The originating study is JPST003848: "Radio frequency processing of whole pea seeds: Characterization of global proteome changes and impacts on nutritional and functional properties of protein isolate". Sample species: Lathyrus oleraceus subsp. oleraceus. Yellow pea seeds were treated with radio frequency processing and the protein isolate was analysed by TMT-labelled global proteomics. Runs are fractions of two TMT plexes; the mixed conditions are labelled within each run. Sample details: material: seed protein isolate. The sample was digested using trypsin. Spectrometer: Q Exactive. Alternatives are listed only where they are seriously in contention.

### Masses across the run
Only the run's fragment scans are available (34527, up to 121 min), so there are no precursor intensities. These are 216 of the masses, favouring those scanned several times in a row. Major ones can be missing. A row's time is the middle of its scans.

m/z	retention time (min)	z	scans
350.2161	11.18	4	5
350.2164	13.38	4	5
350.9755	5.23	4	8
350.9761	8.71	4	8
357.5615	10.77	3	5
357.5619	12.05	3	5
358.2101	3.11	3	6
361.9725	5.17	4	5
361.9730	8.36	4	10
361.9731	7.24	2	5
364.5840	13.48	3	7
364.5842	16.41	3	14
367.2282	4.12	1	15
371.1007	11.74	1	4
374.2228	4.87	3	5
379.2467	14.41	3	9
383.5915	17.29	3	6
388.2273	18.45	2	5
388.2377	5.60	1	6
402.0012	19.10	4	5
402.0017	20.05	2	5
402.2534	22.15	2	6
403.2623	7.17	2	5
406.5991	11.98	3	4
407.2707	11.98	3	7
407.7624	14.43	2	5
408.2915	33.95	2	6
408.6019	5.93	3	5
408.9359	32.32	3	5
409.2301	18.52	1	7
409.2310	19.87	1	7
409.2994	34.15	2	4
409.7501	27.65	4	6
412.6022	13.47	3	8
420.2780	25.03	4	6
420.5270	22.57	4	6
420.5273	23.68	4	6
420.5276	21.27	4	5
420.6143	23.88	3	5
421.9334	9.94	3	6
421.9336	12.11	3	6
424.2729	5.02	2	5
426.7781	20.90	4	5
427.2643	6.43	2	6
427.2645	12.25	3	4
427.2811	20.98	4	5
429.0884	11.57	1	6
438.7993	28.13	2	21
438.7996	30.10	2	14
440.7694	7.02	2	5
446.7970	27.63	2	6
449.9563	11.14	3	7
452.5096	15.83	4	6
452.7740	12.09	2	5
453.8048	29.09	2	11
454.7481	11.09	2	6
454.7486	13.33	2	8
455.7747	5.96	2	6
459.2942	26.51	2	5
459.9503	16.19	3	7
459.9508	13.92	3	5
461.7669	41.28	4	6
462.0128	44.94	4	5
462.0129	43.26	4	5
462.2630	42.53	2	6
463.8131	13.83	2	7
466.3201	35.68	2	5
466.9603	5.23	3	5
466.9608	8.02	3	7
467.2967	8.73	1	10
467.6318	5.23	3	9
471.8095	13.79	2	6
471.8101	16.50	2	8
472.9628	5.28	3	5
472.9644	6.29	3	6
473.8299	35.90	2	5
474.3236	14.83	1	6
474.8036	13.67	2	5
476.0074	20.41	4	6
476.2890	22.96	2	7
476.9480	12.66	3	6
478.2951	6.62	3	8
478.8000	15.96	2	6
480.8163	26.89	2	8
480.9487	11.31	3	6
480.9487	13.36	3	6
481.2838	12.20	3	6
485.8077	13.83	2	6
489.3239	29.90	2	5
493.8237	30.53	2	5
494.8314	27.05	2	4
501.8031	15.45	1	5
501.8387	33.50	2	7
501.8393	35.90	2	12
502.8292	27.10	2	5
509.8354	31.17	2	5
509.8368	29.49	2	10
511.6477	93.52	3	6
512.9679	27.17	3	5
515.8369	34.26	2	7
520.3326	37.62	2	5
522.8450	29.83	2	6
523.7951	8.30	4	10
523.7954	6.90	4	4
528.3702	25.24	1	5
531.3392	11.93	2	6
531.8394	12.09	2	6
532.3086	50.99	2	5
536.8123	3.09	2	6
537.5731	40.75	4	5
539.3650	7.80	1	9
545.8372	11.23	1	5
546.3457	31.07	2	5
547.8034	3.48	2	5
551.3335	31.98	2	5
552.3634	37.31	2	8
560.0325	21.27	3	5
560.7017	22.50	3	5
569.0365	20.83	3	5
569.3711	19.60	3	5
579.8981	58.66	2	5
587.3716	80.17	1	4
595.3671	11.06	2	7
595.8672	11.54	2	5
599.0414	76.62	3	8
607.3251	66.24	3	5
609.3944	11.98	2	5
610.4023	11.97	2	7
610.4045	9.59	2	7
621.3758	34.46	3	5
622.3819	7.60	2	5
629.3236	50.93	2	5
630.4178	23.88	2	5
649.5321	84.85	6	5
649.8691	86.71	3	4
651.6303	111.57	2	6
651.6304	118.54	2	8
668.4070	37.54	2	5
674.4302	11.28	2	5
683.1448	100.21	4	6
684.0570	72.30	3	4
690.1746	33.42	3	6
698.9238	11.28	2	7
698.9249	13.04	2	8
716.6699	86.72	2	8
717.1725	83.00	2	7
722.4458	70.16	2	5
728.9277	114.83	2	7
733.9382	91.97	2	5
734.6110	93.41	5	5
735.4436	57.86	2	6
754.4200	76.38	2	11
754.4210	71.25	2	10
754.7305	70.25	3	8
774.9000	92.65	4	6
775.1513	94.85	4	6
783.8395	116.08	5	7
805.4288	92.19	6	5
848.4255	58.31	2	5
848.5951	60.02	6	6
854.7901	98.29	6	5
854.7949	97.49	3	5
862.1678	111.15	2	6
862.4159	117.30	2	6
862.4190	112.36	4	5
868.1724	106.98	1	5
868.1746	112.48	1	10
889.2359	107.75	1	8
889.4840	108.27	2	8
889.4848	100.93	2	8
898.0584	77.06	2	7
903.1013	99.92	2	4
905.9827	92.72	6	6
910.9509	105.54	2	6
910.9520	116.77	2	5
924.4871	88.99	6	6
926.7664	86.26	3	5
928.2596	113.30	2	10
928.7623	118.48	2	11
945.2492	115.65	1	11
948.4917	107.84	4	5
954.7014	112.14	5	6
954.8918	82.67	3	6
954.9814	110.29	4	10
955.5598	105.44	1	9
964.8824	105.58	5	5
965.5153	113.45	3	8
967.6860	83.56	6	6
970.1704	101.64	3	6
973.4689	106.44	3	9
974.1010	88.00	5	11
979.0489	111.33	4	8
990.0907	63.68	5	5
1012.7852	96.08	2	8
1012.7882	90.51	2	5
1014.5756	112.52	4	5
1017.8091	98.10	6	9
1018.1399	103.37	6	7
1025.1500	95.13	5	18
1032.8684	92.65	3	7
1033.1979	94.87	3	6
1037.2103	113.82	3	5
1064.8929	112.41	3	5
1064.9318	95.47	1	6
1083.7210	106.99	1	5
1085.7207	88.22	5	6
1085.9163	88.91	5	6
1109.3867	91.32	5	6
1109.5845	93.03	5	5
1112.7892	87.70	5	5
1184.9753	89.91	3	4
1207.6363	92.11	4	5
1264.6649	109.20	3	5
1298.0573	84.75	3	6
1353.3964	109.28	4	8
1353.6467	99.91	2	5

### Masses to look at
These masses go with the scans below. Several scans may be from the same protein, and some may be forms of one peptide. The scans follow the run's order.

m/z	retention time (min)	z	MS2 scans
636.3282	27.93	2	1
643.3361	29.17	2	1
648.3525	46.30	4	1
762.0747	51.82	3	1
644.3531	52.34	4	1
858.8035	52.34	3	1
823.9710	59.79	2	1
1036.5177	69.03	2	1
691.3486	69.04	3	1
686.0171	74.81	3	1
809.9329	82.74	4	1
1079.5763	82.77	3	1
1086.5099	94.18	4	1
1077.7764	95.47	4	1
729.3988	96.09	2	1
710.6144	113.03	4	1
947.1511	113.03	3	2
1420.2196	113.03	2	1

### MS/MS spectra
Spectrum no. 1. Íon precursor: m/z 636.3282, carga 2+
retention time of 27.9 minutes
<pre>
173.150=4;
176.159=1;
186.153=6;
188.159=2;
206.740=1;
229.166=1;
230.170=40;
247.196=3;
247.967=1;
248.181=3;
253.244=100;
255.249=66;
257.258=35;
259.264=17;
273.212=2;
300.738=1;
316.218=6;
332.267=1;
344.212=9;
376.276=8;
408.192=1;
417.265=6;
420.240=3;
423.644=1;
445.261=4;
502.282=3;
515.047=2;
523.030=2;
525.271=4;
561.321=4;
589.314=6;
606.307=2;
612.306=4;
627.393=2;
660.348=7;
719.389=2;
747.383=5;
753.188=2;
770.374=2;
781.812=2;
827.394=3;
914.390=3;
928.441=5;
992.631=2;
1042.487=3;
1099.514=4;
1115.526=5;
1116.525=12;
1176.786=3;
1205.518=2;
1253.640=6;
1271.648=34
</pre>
ID: [+229.1629]-NTGSASC[+45.9877]K[+229.1629]
Est. probability: 90%
Protein: Pre-tRNA nuclear export protein (KIW84_061329, A0A9D4W256)
Assignments:
mz,ion
230.17,whole tag
316.22,a1
344.21,b1
376.28,y1
417.27,a2
445.26,b2
502.28,b3
525.27,y2
561.32,a4
589.31,b4
612.31,y3
660.35,b5
719.39,a6
747.38,b6
770.37,y5
827.39,y6
928.44,y7
1271.65,precursor

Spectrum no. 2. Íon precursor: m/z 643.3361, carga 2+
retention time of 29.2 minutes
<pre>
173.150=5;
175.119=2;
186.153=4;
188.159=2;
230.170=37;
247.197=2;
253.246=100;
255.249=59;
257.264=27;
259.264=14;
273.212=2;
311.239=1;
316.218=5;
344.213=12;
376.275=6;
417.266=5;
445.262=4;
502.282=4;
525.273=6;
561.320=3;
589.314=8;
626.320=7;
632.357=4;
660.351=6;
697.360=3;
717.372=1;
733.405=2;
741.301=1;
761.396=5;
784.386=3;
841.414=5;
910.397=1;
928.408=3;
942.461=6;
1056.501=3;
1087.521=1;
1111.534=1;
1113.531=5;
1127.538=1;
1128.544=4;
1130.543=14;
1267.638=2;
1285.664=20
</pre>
ID: [+229.1629]-NTGSATC[+45.9877]K[+229.1629]
Est. probability: 90%
Protein: a variant or close relative of Pre-tRNA nuclear export protein (KIW84_061329, A0A9D4W256)
Assignments:
mz,ion
230.17,whole tag
316.22,a1
344.21,b1
376.28,y1
417.27,a2
445.26,b2
502.28,b3
525.27,y2
561.32,a4
589.31,b4
626.32,y3
632.36,a5
660.35,b5
697.36,y4
733.41,a6
761.40,b6
784.39,y5
841.41,y6
910.40,b7
942.46,y7
1285.66,precursor

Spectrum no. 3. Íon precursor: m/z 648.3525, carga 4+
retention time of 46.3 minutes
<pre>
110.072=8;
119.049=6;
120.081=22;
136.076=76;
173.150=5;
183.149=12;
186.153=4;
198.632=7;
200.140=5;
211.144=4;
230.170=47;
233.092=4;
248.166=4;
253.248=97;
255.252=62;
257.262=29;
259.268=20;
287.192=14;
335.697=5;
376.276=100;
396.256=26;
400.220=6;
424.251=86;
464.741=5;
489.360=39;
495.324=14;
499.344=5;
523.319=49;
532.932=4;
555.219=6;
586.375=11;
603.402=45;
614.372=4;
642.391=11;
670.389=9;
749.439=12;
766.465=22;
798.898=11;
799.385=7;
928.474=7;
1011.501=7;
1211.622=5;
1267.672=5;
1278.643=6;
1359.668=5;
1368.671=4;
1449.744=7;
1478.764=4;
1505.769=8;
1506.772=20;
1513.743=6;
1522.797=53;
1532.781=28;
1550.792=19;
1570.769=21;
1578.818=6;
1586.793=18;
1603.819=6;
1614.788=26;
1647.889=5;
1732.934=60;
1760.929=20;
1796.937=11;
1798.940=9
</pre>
ID: (tmt)-GHVFEEM(ox)QRPGTPLYNIK(tmt)
Est. probability: 99%
Protein: Pre-tRNA nuclear export protein (KIW84_061329, A0A9D4W256)
Assignments:
mz,ion
110.07,Imm-H
120.08,Imm-F
136.08,Imm-Y
183.15,internal PL-CO
211.14,internal PL
230.17,whole tag
287.19,b1
335.70,b4²⁺
376.28,y1
396.26,a2
400.22,b5²⁺
424.25,b2
464.74,b6²⁺
489.36,y2
495.32,a3
523.32,b3
586.38,y3-NH3
603.40,y3
642.39,a4
670.39,b4
749.44,y4-NH3
766.47,y4
798.90,b12-H2O²⁺
799.39,b12-NH3²⁺
928.47,b6
1359.67,b9
1449.74,b11-CH4SO
1513.74,b11
1550.79,b12-CH4SO
1586.79,a12
1614.79,b12
1760.93,b14-CH4SO

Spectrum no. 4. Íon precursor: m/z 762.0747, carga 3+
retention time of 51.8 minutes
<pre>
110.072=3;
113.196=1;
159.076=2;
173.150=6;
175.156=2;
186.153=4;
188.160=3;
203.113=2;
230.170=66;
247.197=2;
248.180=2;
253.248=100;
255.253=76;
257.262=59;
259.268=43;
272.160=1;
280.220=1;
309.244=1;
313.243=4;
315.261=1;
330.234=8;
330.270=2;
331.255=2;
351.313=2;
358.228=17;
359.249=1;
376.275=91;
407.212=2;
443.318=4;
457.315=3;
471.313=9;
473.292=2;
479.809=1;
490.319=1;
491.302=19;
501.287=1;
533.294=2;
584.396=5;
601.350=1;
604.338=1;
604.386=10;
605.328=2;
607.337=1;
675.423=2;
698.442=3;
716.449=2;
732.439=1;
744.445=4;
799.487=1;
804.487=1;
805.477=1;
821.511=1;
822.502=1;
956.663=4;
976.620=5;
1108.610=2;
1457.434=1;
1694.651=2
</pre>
ID: [+229.1629]-QIINTC[+45.9877]MNDQK[+229.1629]DK[+229.1629]
Est. probability: 90%
Protein: Pre-tRNA nuclear export protein (KIW84_061329, A0A9D4W256)
Assignments:
mz,ion
230.17,whole tag
330.23,a1
358.23,b1
359.25,y1-NH3
376.28,y1
443.32,a2
471.31,b2
473.29,y2-H2O
479.81,y4-H2O²⁺
491.30,y2
584.40,b3
601.35,internal DQK[+229.1629]
698.44,b4
799.49,b5
976.62,y4

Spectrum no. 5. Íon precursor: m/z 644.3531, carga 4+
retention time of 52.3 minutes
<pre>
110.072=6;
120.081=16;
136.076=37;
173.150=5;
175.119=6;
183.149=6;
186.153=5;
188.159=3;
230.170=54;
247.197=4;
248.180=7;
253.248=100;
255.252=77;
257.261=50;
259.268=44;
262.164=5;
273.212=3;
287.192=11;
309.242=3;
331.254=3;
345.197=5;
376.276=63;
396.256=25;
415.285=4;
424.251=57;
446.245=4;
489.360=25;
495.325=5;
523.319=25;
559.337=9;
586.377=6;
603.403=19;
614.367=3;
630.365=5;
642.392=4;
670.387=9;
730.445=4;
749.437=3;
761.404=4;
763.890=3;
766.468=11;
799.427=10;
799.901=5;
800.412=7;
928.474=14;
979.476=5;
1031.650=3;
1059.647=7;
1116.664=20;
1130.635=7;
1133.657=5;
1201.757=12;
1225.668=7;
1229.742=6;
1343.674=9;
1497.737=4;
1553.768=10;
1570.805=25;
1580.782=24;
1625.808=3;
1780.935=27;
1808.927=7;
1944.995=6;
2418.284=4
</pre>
Relative to scan 3, this peptide measures about 16.00 Da lighter. The peaks in common include that scan's b2, b3, b4, b6, y1, y2, y3 and y4. Moved by the same mass: that scan's b9 to 1343.67, b11 to 1497.74.
ID: (tmt)-GHVFEEMQRPGTPLYNIK(tmt)
Est. probability: 99%
Protein: Pre-tRNA nuclear export protein (KIW84_061329, A0A9D4W256)
Assignments:
mz,ion
110.07,Imm-H
120.08,Imm-F
136.08,Imm-Y
230.17,whole tag
262.16,b3²⁺
287.19,b1
376.28,y1
396.26,a2
424.25,b2
489.36,y2
495.33,a3
523.32,b3
586.38,y3-NH3
603.40,y3
642.39,a4
670.39,b4
749.44,y4-NH3
766.47,y4
799.43,b5
799.90,b12²⁺
928.47,b6
1059.65,y7-H2O
1116.66,y8-H2O
1343.67,b9
1497.74,b11
1580.78,b12-H2O
1780.94,a14
1808.93,b14

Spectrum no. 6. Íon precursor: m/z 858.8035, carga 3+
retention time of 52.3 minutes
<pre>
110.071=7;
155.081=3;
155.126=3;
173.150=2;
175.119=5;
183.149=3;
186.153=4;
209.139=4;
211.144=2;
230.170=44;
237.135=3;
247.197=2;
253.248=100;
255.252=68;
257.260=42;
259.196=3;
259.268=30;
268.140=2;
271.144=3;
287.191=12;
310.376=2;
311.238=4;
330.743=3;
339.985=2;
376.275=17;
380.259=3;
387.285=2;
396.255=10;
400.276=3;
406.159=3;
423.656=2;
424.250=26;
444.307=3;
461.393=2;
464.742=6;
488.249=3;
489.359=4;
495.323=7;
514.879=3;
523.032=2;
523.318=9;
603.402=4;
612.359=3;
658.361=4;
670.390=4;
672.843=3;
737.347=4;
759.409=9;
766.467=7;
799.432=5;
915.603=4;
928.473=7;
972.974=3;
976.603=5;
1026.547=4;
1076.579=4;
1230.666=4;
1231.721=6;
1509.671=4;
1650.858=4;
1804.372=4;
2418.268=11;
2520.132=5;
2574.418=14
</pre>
The same neutral mass as scan 5, in a different charge state and at about the same time. Shared peaks include that scan's b3, b4, b5, b6, y1, y2, y3 and y4.
ID: (tmt)-GHVFEEMQRPGTPLYNIK(tmt)
Est. probability: 99%
Protein: Pre-tRNA nuclear export protein (KIW84_061329, A0A9D4W256)
Assignments:
mz,ion
110.07,Imm-H
230.17,whole tag
259.20,a1
287.19,b1
376.28,y1
396.26,a2
406.16,internal FEE
424.25,b2
464.74,b6²⁺
488.25,internal PLYN
489.36,y2
495.32,a3
523.32,b3
603.40,y3
670.39,b4
766.47,y4
799.43,b5
928.47,b6
976.60,y6
1026.55,y15²⁺
1231.72,y9

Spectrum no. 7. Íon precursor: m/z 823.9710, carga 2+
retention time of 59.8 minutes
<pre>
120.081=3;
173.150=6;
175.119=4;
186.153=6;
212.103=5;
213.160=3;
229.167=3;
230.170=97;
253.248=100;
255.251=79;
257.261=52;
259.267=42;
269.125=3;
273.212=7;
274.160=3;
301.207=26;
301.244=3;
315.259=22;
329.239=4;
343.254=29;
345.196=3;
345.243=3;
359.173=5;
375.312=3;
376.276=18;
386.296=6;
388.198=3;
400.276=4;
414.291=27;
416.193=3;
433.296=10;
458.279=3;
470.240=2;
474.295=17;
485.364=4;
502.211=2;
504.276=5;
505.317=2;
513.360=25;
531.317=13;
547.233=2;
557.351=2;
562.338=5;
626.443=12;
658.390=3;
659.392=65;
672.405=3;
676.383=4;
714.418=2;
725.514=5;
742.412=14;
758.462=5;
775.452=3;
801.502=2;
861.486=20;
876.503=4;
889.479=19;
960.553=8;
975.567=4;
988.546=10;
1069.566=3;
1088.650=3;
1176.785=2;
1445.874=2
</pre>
ID: (tmt)-IMGPNFVPGEK(tmt)
Est. probability: 99%
Protein: a variant or close relative of Pre-tRNA nuclear export protein (KIW84_061329, A0A9D4W256)
Assignments:
mz,ion
120.08,Imm-F
230.17,whole tag
269.13,internal GPN
315.26,a1
343.25,b1
359.17,internal PNF
376.28,y1
416.19,internal GPNF
474.30,b2
505.32,y2
531.32,b3
562.34,y3
659.39,y4
714.42,a5
742.41,b5
758.46,y5
861.49,a6
889.48,b6
960.55,a7
988.55,b7

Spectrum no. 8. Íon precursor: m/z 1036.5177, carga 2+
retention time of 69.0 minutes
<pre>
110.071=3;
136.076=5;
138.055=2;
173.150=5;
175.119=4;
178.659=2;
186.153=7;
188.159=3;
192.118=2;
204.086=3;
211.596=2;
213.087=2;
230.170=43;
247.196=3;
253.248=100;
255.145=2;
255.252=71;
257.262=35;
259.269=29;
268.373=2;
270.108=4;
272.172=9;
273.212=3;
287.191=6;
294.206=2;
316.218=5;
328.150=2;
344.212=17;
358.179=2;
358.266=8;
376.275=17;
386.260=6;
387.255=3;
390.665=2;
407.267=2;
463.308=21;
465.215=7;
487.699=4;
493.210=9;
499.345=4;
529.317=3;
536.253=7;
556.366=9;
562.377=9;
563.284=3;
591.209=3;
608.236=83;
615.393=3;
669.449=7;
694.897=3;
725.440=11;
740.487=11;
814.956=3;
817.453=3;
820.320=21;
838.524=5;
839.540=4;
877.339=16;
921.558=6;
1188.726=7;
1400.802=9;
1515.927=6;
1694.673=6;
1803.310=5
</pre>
ID: [+229.1629]-NC[+45.9877]DPDGPLM[+15.9949]LYVSK[+229.1629]
Est. probability: 90%
Protein: Pre-tRNA nuclear export protein (KIW84_061329, A0A9D4W256)
Assignments:
mz,ion
136.08,Imm-Y
230.17,whole tag
270.11,internal PDG
316.22,a1
344.21,b1
358.18,internal PLM[+15.9949]
358.27,y1-H2O
376.28,y1
463.31,y2
465.22,a2
493.21,b2
562.38,y3
591.21,b3-NH3
608.24,b3
725.44,y4
820.32,b5
838.52,y5
877.34,b6
921.56,y6-CH4SO
1188.73,y9-CH4SO
1400.80,y11-CH4SO

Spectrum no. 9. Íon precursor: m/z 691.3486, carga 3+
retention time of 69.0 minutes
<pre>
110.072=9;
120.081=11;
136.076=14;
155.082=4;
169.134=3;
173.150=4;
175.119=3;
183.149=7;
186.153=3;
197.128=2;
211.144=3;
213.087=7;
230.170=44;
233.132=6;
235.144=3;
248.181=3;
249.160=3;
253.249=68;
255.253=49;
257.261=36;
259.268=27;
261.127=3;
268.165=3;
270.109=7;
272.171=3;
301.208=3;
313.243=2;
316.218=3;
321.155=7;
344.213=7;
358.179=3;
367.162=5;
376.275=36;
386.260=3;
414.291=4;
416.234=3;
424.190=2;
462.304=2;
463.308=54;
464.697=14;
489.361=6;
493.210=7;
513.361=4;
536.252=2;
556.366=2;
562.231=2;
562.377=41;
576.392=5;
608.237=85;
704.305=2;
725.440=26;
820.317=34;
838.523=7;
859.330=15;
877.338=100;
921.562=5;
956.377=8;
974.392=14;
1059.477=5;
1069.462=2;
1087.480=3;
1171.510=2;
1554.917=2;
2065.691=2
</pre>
The same neutral mass as scan 8, at another charge and at about the same time. Recurring here: scan 8's b3, b5, b6, y1, y2, y3, y4 and y5.
ID: [+229.1629]-NC[+45.9877]DPDGPLM[+15.9949]LYVSK[+229.1629]
Est. probability: 90%
Protein: Pre-tRNA nuclear export protein (KIW84_061329, A0A9D4W256)
Assignments:
mz,ion
136.08,Imm-Y
155.08,internal GP
183.15,internal PL-CO
211.14,internal PL
213.09,internal DP
230.17,whole tag
233.13,internal LM[+15.9949]-CO
261.13,internal LM[+15.9949]
268.17,internal GPL
270.11,internal PDG
316.22,a1
344.21,b1
358.18,internal PLM[+15.9949]
367.16,internal PDGP
376.28,y1
424.19,internal M[+15.9949]LY
463.31,y2
493.21,b2
562.38,y3
608.24,b3
725.44,y4
820.32,b5
838.52,y5
859.33,b6-H2O
877.34,b6
921.56,y6-CH4SO
956.38,b7-H2O
974.39,b7
1059.48,a8
1069.46,b8-H2O
1087.48,b8

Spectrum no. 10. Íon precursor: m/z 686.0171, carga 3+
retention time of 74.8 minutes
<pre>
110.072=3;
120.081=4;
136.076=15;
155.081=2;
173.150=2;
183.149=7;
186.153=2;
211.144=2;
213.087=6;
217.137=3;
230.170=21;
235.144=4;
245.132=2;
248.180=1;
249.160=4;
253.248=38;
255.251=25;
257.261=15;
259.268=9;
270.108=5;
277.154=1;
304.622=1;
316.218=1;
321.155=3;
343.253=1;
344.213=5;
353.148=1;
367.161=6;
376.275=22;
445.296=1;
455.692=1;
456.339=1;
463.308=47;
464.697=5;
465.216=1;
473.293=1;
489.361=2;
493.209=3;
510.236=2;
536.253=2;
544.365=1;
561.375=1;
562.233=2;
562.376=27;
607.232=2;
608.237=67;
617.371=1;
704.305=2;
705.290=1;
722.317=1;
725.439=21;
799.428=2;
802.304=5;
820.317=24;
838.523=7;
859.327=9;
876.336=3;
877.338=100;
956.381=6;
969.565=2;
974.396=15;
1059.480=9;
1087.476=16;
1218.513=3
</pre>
Relative to scan 8, this peptide measures about 15.99 Da lighter. Recurring here: that scan's b3, b5, b6, y1, y2, y3, y4 and y5.
ID: [+229.1629]-NC[+45.9877]DPDGPLMLYVSK[+229.1629]
Est. probability: 90%
Protein: Pre-tRNA nuclear export protein (KIW84_061329, A0A9D4W256)
Assignments:
mz,ion
136.08,Imm-Y
155.08,internal GP
183.15,internal PL-CO
211.14,internal PL
213.09,internal DP
217.14,internal LM-CO
230.17,whole tag
245.13,internal LM
249.16,internal LY-CO
270.11,internal PDG
277.15,internal LY
316.22,a1
344.21,b1
367.16,internal PDGP
376.28,y1
445.30,y2-H2O
463.31,y2
465.22,a2
493.21,b2
544.37,y3-H2O
562.38,y3
608.24,b3
705.29,b4
725.44,y4
802.30,b5-H2O
820.32,b5
838.52,y5
859.33,b6-H2O
877.34,b6
956.38,b7-H2O
969.57,y6
974.40,b7
1059.48,a8
1087.48,b8
1218.51,b9

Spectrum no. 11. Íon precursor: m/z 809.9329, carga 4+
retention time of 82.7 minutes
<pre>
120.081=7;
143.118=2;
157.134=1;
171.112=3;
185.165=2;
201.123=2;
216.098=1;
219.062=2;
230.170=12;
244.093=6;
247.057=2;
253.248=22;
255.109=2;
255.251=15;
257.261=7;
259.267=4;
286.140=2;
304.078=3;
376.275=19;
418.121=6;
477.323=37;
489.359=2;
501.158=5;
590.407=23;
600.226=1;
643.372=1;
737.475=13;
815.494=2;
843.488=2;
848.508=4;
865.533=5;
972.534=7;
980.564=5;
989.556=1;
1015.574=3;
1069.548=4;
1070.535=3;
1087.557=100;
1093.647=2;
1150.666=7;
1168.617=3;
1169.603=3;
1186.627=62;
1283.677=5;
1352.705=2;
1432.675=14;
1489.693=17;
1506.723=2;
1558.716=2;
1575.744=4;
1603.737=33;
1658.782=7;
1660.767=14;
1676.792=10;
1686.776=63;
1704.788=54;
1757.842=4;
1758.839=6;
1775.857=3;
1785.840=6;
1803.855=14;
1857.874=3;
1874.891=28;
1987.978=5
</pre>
ID: [+229.1629]-RQETVEDVPC[+45.9877]GNTVALVGLDQFITK[+229.1629]
Est. probability: 90%
Protein: Pre-tRNA nuclear export protein (KIW84_061329, A0A9D4W256)
Assignments:
mz,ion
120.08,Imm-F
143.12,internal VA-CO
171.11,internal VA
201.12,internal TV
216.10,internal NT
219.06,internal PC[+45.9877]-CO
230.17,whole tag
244.09,internal DQ
247.06,internal PC[+45.9877]
286.14,internal GLD
304.08,internal PC[+45.9877]G
376.28,y1
418.12,internal PC[+45.9877]GN
477.32,y2
590.41,y3
643.37,b3
737.48,y4
815.49,a5
843.49,b5
848.51,y5-NH3
865.53,y5
972.53,b6
980.56,y6
1069.55,b7-H2O
1070.54,b7-NH3
1087.56,b7
1093.65,y7
1150.67,y8
1168.62,b8-H2O
1169.60,b8-NH3
1186.63,b8
1283.68,b9
1432.68,b10
1489.69,b11
1575.74,a12
1603.74,b12
1676.79,a13
1686.78,b13-H2O
1704.79,b13
1775.86,a14
1785.84,b14-H2O
1803.86,b14
1857.87,b15-NH3
1874.89,b15
1987.98,b16

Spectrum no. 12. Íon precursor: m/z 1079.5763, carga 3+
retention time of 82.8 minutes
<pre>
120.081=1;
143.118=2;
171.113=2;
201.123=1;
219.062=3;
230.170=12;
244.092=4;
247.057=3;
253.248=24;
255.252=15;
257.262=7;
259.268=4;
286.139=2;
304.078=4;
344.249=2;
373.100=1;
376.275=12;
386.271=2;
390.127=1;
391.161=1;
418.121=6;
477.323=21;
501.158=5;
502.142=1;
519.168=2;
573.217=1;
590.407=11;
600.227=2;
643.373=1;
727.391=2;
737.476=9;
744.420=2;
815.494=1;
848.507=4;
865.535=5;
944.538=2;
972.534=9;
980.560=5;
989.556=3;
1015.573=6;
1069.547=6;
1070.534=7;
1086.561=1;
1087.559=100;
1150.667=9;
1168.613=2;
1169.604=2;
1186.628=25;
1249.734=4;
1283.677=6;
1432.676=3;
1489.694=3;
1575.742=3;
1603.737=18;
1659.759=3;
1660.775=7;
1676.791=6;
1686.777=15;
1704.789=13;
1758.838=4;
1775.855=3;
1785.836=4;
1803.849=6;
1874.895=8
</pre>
Same neutral mass as scan 11, at another charge and at about the same time. Shared peaks include that scan's b15, y1, y2, y3, y4, y5, y6 and y8.
ID: [+229.1629]-RQETVEDVPC[+45.9877]GNTVALVGLDQFITK[+229.1629]
Est. probability: 90%
Protein: Pre-tRNA nuclear export protein (KIW84_061329, A0A9D4W256)
Assignments:
mz,ion
120.08,Imm-F
143.12,internal VA-CO
171.11,internal VA
201.12,internal TV
219.06,internal PC[+45.9877]-CO
230.17,whole tag
244.09,internal DQ
247.06,internal PC[+45.9877]
286.14,internal GLD
304.08,internal PC[+45.9877]G
376.28,y1
386.27,b1
391.16,internal DQF
418.12,internal PC[+45.9877]GN
477.32,y2
519.17,internal PC[+45.9877]GNT
590.41,y3
643.37,b3
727.39,b4-NH3
737.48,y4
744.42,b4
848.51,y5-NH3
865.54,y5
944.54,a6
972.53,b6
980.56,y6
1069.55,b7-H2O
1070.53,b7-NH3
1087.56,b7
1150.67,y8
1168.61,b8-H2O
1169.60,b8-NH3
1186.63,b8
1249.73,y9
1283.68,b9
1432.68,b10
1489.69,b11
1575.74,a12
1603.74,b12
1676.79,a13
1686.78,b13-H2O
1704.79,b13
1775.86,a14
1785.84,b14-H2O
1803.85,b14
1874.90,b15

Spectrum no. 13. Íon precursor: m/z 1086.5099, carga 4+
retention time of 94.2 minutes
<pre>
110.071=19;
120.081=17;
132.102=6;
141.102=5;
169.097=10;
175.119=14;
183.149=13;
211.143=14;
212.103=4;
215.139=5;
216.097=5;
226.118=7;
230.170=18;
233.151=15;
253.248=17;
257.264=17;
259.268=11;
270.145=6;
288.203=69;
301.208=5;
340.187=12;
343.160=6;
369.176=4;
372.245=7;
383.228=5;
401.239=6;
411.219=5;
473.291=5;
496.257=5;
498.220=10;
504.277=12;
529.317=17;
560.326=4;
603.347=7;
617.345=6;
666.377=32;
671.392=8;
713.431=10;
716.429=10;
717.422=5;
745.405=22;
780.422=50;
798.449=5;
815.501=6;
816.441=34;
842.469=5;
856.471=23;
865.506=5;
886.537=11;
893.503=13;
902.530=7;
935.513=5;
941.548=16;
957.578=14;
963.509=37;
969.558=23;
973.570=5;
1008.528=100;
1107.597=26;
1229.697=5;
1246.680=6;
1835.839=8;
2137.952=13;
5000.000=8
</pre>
ID: [+229.1629]-AATSGQAFPQC[+45.9877]VFDHWDMMSSDPLEAGSQASVLVTDIR
Est. probability: 90%
Protein: a variant or close relative of Pre-tRNA nuclear export protein (KIW84_061329, A0A9D4W256)
Assignments:
mz,ion
110.07,Imm-H
120.08,Imm-F
175.12,y1
216.10,internal AGS
230.17,whole tag
288.20,y2
301.21,b1
340.19,internal PLE
372.25,b2
473.29,b3
504.28,y4
560.33,b4
603.35,y5
617.35,b5
716.43,y6
745.41,b6
815.50,y7
816.44,b7
902.53,y8
935.51,a8
963.51,b8
973.57,y9
1835.84,b15

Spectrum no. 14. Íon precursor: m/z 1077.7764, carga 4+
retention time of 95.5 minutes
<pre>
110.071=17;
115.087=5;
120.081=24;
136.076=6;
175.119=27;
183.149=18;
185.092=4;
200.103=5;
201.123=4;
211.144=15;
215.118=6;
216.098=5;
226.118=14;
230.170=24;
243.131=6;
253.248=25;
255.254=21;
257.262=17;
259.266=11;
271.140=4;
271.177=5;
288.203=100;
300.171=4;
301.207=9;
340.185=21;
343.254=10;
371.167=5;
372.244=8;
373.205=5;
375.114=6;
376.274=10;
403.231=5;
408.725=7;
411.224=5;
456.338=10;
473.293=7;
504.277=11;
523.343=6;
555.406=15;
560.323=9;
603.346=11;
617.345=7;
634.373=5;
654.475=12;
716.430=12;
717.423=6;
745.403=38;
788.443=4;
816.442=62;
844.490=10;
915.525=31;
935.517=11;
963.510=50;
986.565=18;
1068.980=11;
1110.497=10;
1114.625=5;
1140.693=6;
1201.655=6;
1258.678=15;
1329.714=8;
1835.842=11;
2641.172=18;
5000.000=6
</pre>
ID: [+229.1629]-AATSGQAFPQC[+45.9877]VFDHWDTLSSDPLEAGSQAAQLVTDIR
Est. probability: 90%
Protein: Pre-tRNA nuclear export protein (KIW84_061329, A0A9D4W256)
Assignments:
mz,ion
110.07,Imm-H
120.08,Imm-F
175.12,y1
183.15,internal PL-CO
200.10,internal QA
201.12,internal LS
211.14,internal PL
216.10,internal SQ
226.12,internal PQ
230.17,whole tag
271.14,internal QAA
271.18,y2-NH3
288.20,y2
301.21,b1
340.19,internal PLE
372.24,b2
375.11,internal PQC[+45.9877]
403.23,y3
411.22,internal PLEA
473.29,b3
504.28,y4
560.32,b4
603.35,y5
617.35,b5
716.43,y6
745.40,b6
788.44,a7
816.44,b7
844.49,y7
915.53,y8
935.52,a8
963.51,b8
986.57,y9
1068.98,b17²⁺
1110.50,b18-H2O²⁺
1114.63,y10
1201.66,y11
1258.68,y12
1329.71,y13
1835.84,b15

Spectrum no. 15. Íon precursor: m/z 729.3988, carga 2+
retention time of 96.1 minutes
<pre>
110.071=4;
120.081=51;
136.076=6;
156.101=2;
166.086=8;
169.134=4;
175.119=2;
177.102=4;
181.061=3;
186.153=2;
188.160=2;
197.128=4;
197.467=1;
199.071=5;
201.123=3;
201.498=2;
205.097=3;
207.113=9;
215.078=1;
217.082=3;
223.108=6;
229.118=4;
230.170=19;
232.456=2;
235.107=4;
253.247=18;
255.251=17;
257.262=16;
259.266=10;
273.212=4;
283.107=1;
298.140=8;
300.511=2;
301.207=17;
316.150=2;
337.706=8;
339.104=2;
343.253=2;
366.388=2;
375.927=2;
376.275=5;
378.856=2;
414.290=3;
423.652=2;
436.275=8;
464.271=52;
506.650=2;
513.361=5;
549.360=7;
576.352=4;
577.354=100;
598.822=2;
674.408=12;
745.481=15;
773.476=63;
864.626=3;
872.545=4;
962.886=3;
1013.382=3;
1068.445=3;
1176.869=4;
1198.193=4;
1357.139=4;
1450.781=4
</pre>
ID: (tmt)-AYLPVVESFGF
Est. probability: 99%
Protein: Pre-tRNA nuclear export protein (KIW84_061329, A0A9D4W256)
Assignments:
mz,ion
120.08,Imm-F
136.08,Imm-Y
166.09,y1
169.13,internal PV-CO
197.13,internal PV
199.07,internal ES-H2O
201.12,internal VE-CO
205.10,y2-H2O
207.11,internal SF-CO
217.08,internal ES
223.11,y2
229.12,internal VE
230.17,whole tag
235.11,internal SF
273.21,a1
298.14,internal VES-H2O
301.21,b1
316.15,internal VES
436.28,a2
464.27,b2
549.36,a3
577.35,b3
674.41,b4
745.48,a5
773.48,b5
872.55,b6

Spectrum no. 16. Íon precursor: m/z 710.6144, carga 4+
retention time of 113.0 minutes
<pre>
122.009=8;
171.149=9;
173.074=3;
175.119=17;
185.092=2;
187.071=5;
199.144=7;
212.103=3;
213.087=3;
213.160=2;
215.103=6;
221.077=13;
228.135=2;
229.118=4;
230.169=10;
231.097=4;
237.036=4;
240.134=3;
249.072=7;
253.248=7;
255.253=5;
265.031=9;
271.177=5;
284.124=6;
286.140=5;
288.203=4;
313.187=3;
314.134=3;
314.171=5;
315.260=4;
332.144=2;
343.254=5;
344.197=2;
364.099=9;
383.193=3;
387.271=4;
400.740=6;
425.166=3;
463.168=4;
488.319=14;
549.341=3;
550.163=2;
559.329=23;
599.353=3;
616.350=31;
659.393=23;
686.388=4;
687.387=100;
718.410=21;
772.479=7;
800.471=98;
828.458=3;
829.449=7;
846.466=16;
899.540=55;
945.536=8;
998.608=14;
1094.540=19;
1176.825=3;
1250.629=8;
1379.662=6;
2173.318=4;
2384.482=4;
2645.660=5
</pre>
ID: [+229.1629]-ITDGALVVVDC[+45.9877]VEGVC[+45.9877]VQTETVLR
Est. probability: 90%
Protein: Pre-tRNA nuclear export protein (KIW84_061329, A0A9D4W256)
Assignments:
mz,ion
171.15,internal VV-CO
175.12,y1
187.07,internal EG
199.14,internal VV
213.09,internal TE-H2O
213.16,internal LV
215.10,internal VD
221.08,internal C[+45.9877]V-CO
228.14,internal VQ
229.12,internal VE
230.17,whole tag
231.10,internal TE
237.04,internal DC[+45.9877]-CO
249.07,internal C[+45.9877]V
265.03,internal DC[+45.9877]
271.18,y2-NH3
286.14,internal VEG
288.20,y2
314.13,internal TET-H2O
314.17,internal VVD
315.26,a1
332.14,internal TET
343.25,b1
364.10,internal VDC[+45.9877]
387.27,y3
463.17,internal VVDC[+45.9877]
488.32,y4
559.33,b3
599.35,y5-H2O
616.35,b4
659.39,a5
687.39,b5
718.41,y6
772.48,a6
800.47,b6
828.46,y7-H2O
829.45,y7-NH3
846.47,y7
899.54,b7
945.54,y8
998.61,b8
1094.54,y9
1250.63,y11
1379.66,y12

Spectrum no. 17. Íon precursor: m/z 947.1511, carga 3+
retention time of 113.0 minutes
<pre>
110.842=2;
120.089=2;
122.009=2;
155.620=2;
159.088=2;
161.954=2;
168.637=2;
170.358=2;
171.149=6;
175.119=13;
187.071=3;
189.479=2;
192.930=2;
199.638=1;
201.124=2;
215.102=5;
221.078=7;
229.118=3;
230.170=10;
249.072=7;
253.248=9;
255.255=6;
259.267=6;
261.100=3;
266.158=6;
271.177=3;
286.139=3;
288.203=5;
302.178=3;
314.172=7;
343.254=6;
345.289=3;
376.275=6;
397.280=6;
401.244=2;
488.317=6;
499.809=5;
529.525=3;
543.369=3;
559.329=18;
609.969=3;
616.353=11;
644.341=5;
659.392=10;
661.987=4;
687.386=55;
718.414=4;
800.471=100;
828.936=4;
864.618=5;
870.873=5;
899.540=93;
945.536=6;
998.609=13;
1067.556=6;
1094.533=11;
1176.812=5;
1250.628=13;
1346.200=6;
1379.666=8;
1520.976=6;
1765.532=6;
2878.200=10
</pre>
The same neutral mass as scan 16, in a different charge state and at about the same time. The peaks in common include scan 16's y1, y2, y4, y6, y8, y9, y11 and y12.
ID: [+229.1629]-ITDGALVVVDC[+45.9877]VEGVC[+45.9877]VQTETVLR
Est. probability: 90%
Protein: Pre-tRNA nuclear export protein (KIW84_061329, A0A9D4W256)
Assignments:
mz,ion
175.12,y1
187.07,internal EG
201.12,internal TV
215.10,internal VD
221.08,internal C[+45.9877]V-CO
229.12,internal VE
230.17,whole tag
249.07,internal C[+45.9877]V
271.18,y2-NH3
286.14,internal VEG
288.20,y2
314.17,internal VVD
343.25,b1
488.32,y4
559.33,b3
616.35,b4
659.39,a5
687.39,b5
718.41,y6
800.47,b6
899.54,b7
945.54,y8
998.61,b8
1094.53,y9
1250.63,y11
1379.67,y12

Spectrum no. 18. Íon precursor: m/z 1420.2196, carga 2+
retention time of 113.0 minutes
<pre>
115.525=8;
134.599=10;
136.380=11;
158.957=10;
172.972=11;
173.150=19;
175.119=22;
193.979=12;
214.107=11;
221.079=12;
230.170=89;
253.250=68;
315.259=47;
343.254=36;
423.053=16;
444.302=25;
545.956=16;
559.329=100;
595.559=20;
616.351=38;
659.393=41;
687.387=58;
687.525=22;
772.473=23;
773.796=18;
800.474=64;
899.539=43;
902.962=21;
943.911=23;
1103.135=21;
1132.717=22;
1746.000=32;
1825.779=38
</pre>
Same neutral mass as scan 16, in a different charge state and at about the same time. Recurring here: that scan's b1, b3, b4, b5, b6, b7 and y1.
ID: [+229.1629]-ITDGALVVVDC[+45.9877]VEGVC[+45.9877]VQTETVLR
Est. probability: 90%
Protein: Pre-tRNA nuclear export protein (KIW84_061329, A0A9D4W256)
Assignments:
mz,ion
175.12,y1
230.17,whole tag
315.26,a1
343.25,b1
444.30,b2
559.33,b3
616.35,b4
659.39,a5
687.39,b5
772.47,a6
800.47,b6
899.54,b7

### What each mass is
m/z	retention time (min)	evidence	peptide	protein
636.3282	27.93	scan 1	[+229.1629]-NTGSASC[+45.9877]K[+229.1629]	Pre-tRNA nuclear export protein (A0A9D4W256)
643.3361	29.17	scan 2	[+229.1629]-NTGSATC[+45.9877]K[+229.1629]	a variant or close relative of Pre-tRNA nuclear export protein (A0A9D4W256)
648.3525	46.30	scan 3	(tmt)-GHVFEEM(ox)QRPGTPLYNIK(tmt)	Pre-tRNA nuclear export protein (A0A9D4W256)
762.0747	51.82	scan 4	[+229.1629]-QIINTC[+45.9877]MNDQK[+229.1629]DK[+229.1629]	Pre-tRNA nuclear export protein (A0A9D4W256)
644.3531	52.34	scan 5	(tmt)-GHVFEEMQRPGTPLYNIK(tmt)	Pre-tRNA nuclear export protein (A0A9D4W256)
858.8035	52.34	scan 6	(tmt)-GHVFEEMQRPGTPLYNIK(tmt)	Pre-tRNA nuclear export protein (A0A9D4W256)
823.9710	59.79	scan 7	(tmt)-IMGPNFVPGEK(tmt)	a variant or close relative of Pre-tRNA nuclear export protein (A0A9D4W256)
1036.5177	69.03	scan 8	[+229.1629]-NC[+45.9877]DPDGPLM[+15.9949]LYVSK[+229.1629]	Pre-tRNA nuclear export protein (A0A9D4W256)
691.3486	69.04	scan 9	[+229.1629]-NC[+45.9877]DPDGPLM[+15.9949]LYVSK[+229.1629]	Pre-tRNA nuclear export protein (A0A9D4W256)
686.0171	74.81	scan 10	[+229.1629]-NC[+45.9877]DPDGPLMLYVSK[+229.1629]	Pre-tRNA nuclear export protein (A0A9D4W256)
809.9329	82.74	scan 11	[+229.1629]-RQETVEDVPC[+45.9877]GNTVALVGLDQFITK[+229.1629]	Pre-tRNA nuclear export protein (A0A9D4W256)
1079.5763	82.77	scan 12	[+229.1629]-RQETVEDVPC[+45.9877]GNTVALVGLDQFITK[+229.1629]	Pre-tRNA nuclear export protein (A0A9D4W256)
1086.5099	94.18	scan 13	[+229.1629]-AATSGQAFPQC[+45.9877]VFDHWDMMSSDPLEAGSQASVLVTDIR	a variant or close relative of Pre-tRNA nuclear export protein (A0A9D4W256)
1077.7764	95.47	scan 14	[+229.1629]-AATSGQAFPQC[+45.9877]VFDHWDTLSSDPLEAGSQAAQLVTDIR	Pre-tRNA nuclear export protein (A0A9D4W256)
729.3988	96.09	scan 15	(tmt)-AYLPVVESFGF	Pre-tRNA nuclear export protein (A0A9D4W256)
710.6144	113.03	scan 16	[+229.1629]-ITDGALVVVDC[+45.9877]VEGVC[+45.9877]VQTETVLR	Pre-tRNA nuclear export protein (A0A9D4W256)
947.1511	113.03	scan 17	[+229.1629]-ITDGALVVVDC[+45.9877]VEGVC[+45.9877]VQTETVLR	Pre-tRNA nuclear export protein (A0A9D4W256)
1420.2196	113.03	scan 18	[+229.1629]-ITDGALVVVDC[+45.9877]VEGVC[+45.9877]VQTETVLR	Pre-tRNA nuclear export protein (A0A9D4W256)

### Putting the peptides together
- Scans 1, 2, 3, 4, 5, 6, 7, 8, 9, 10, 11, 12, 13, 14, 15, 16, 17 and 18: 11 peptides of Pre-tRNA nuclear export protein (KIW84_061329, A0A9D4W256) or of its close relatives.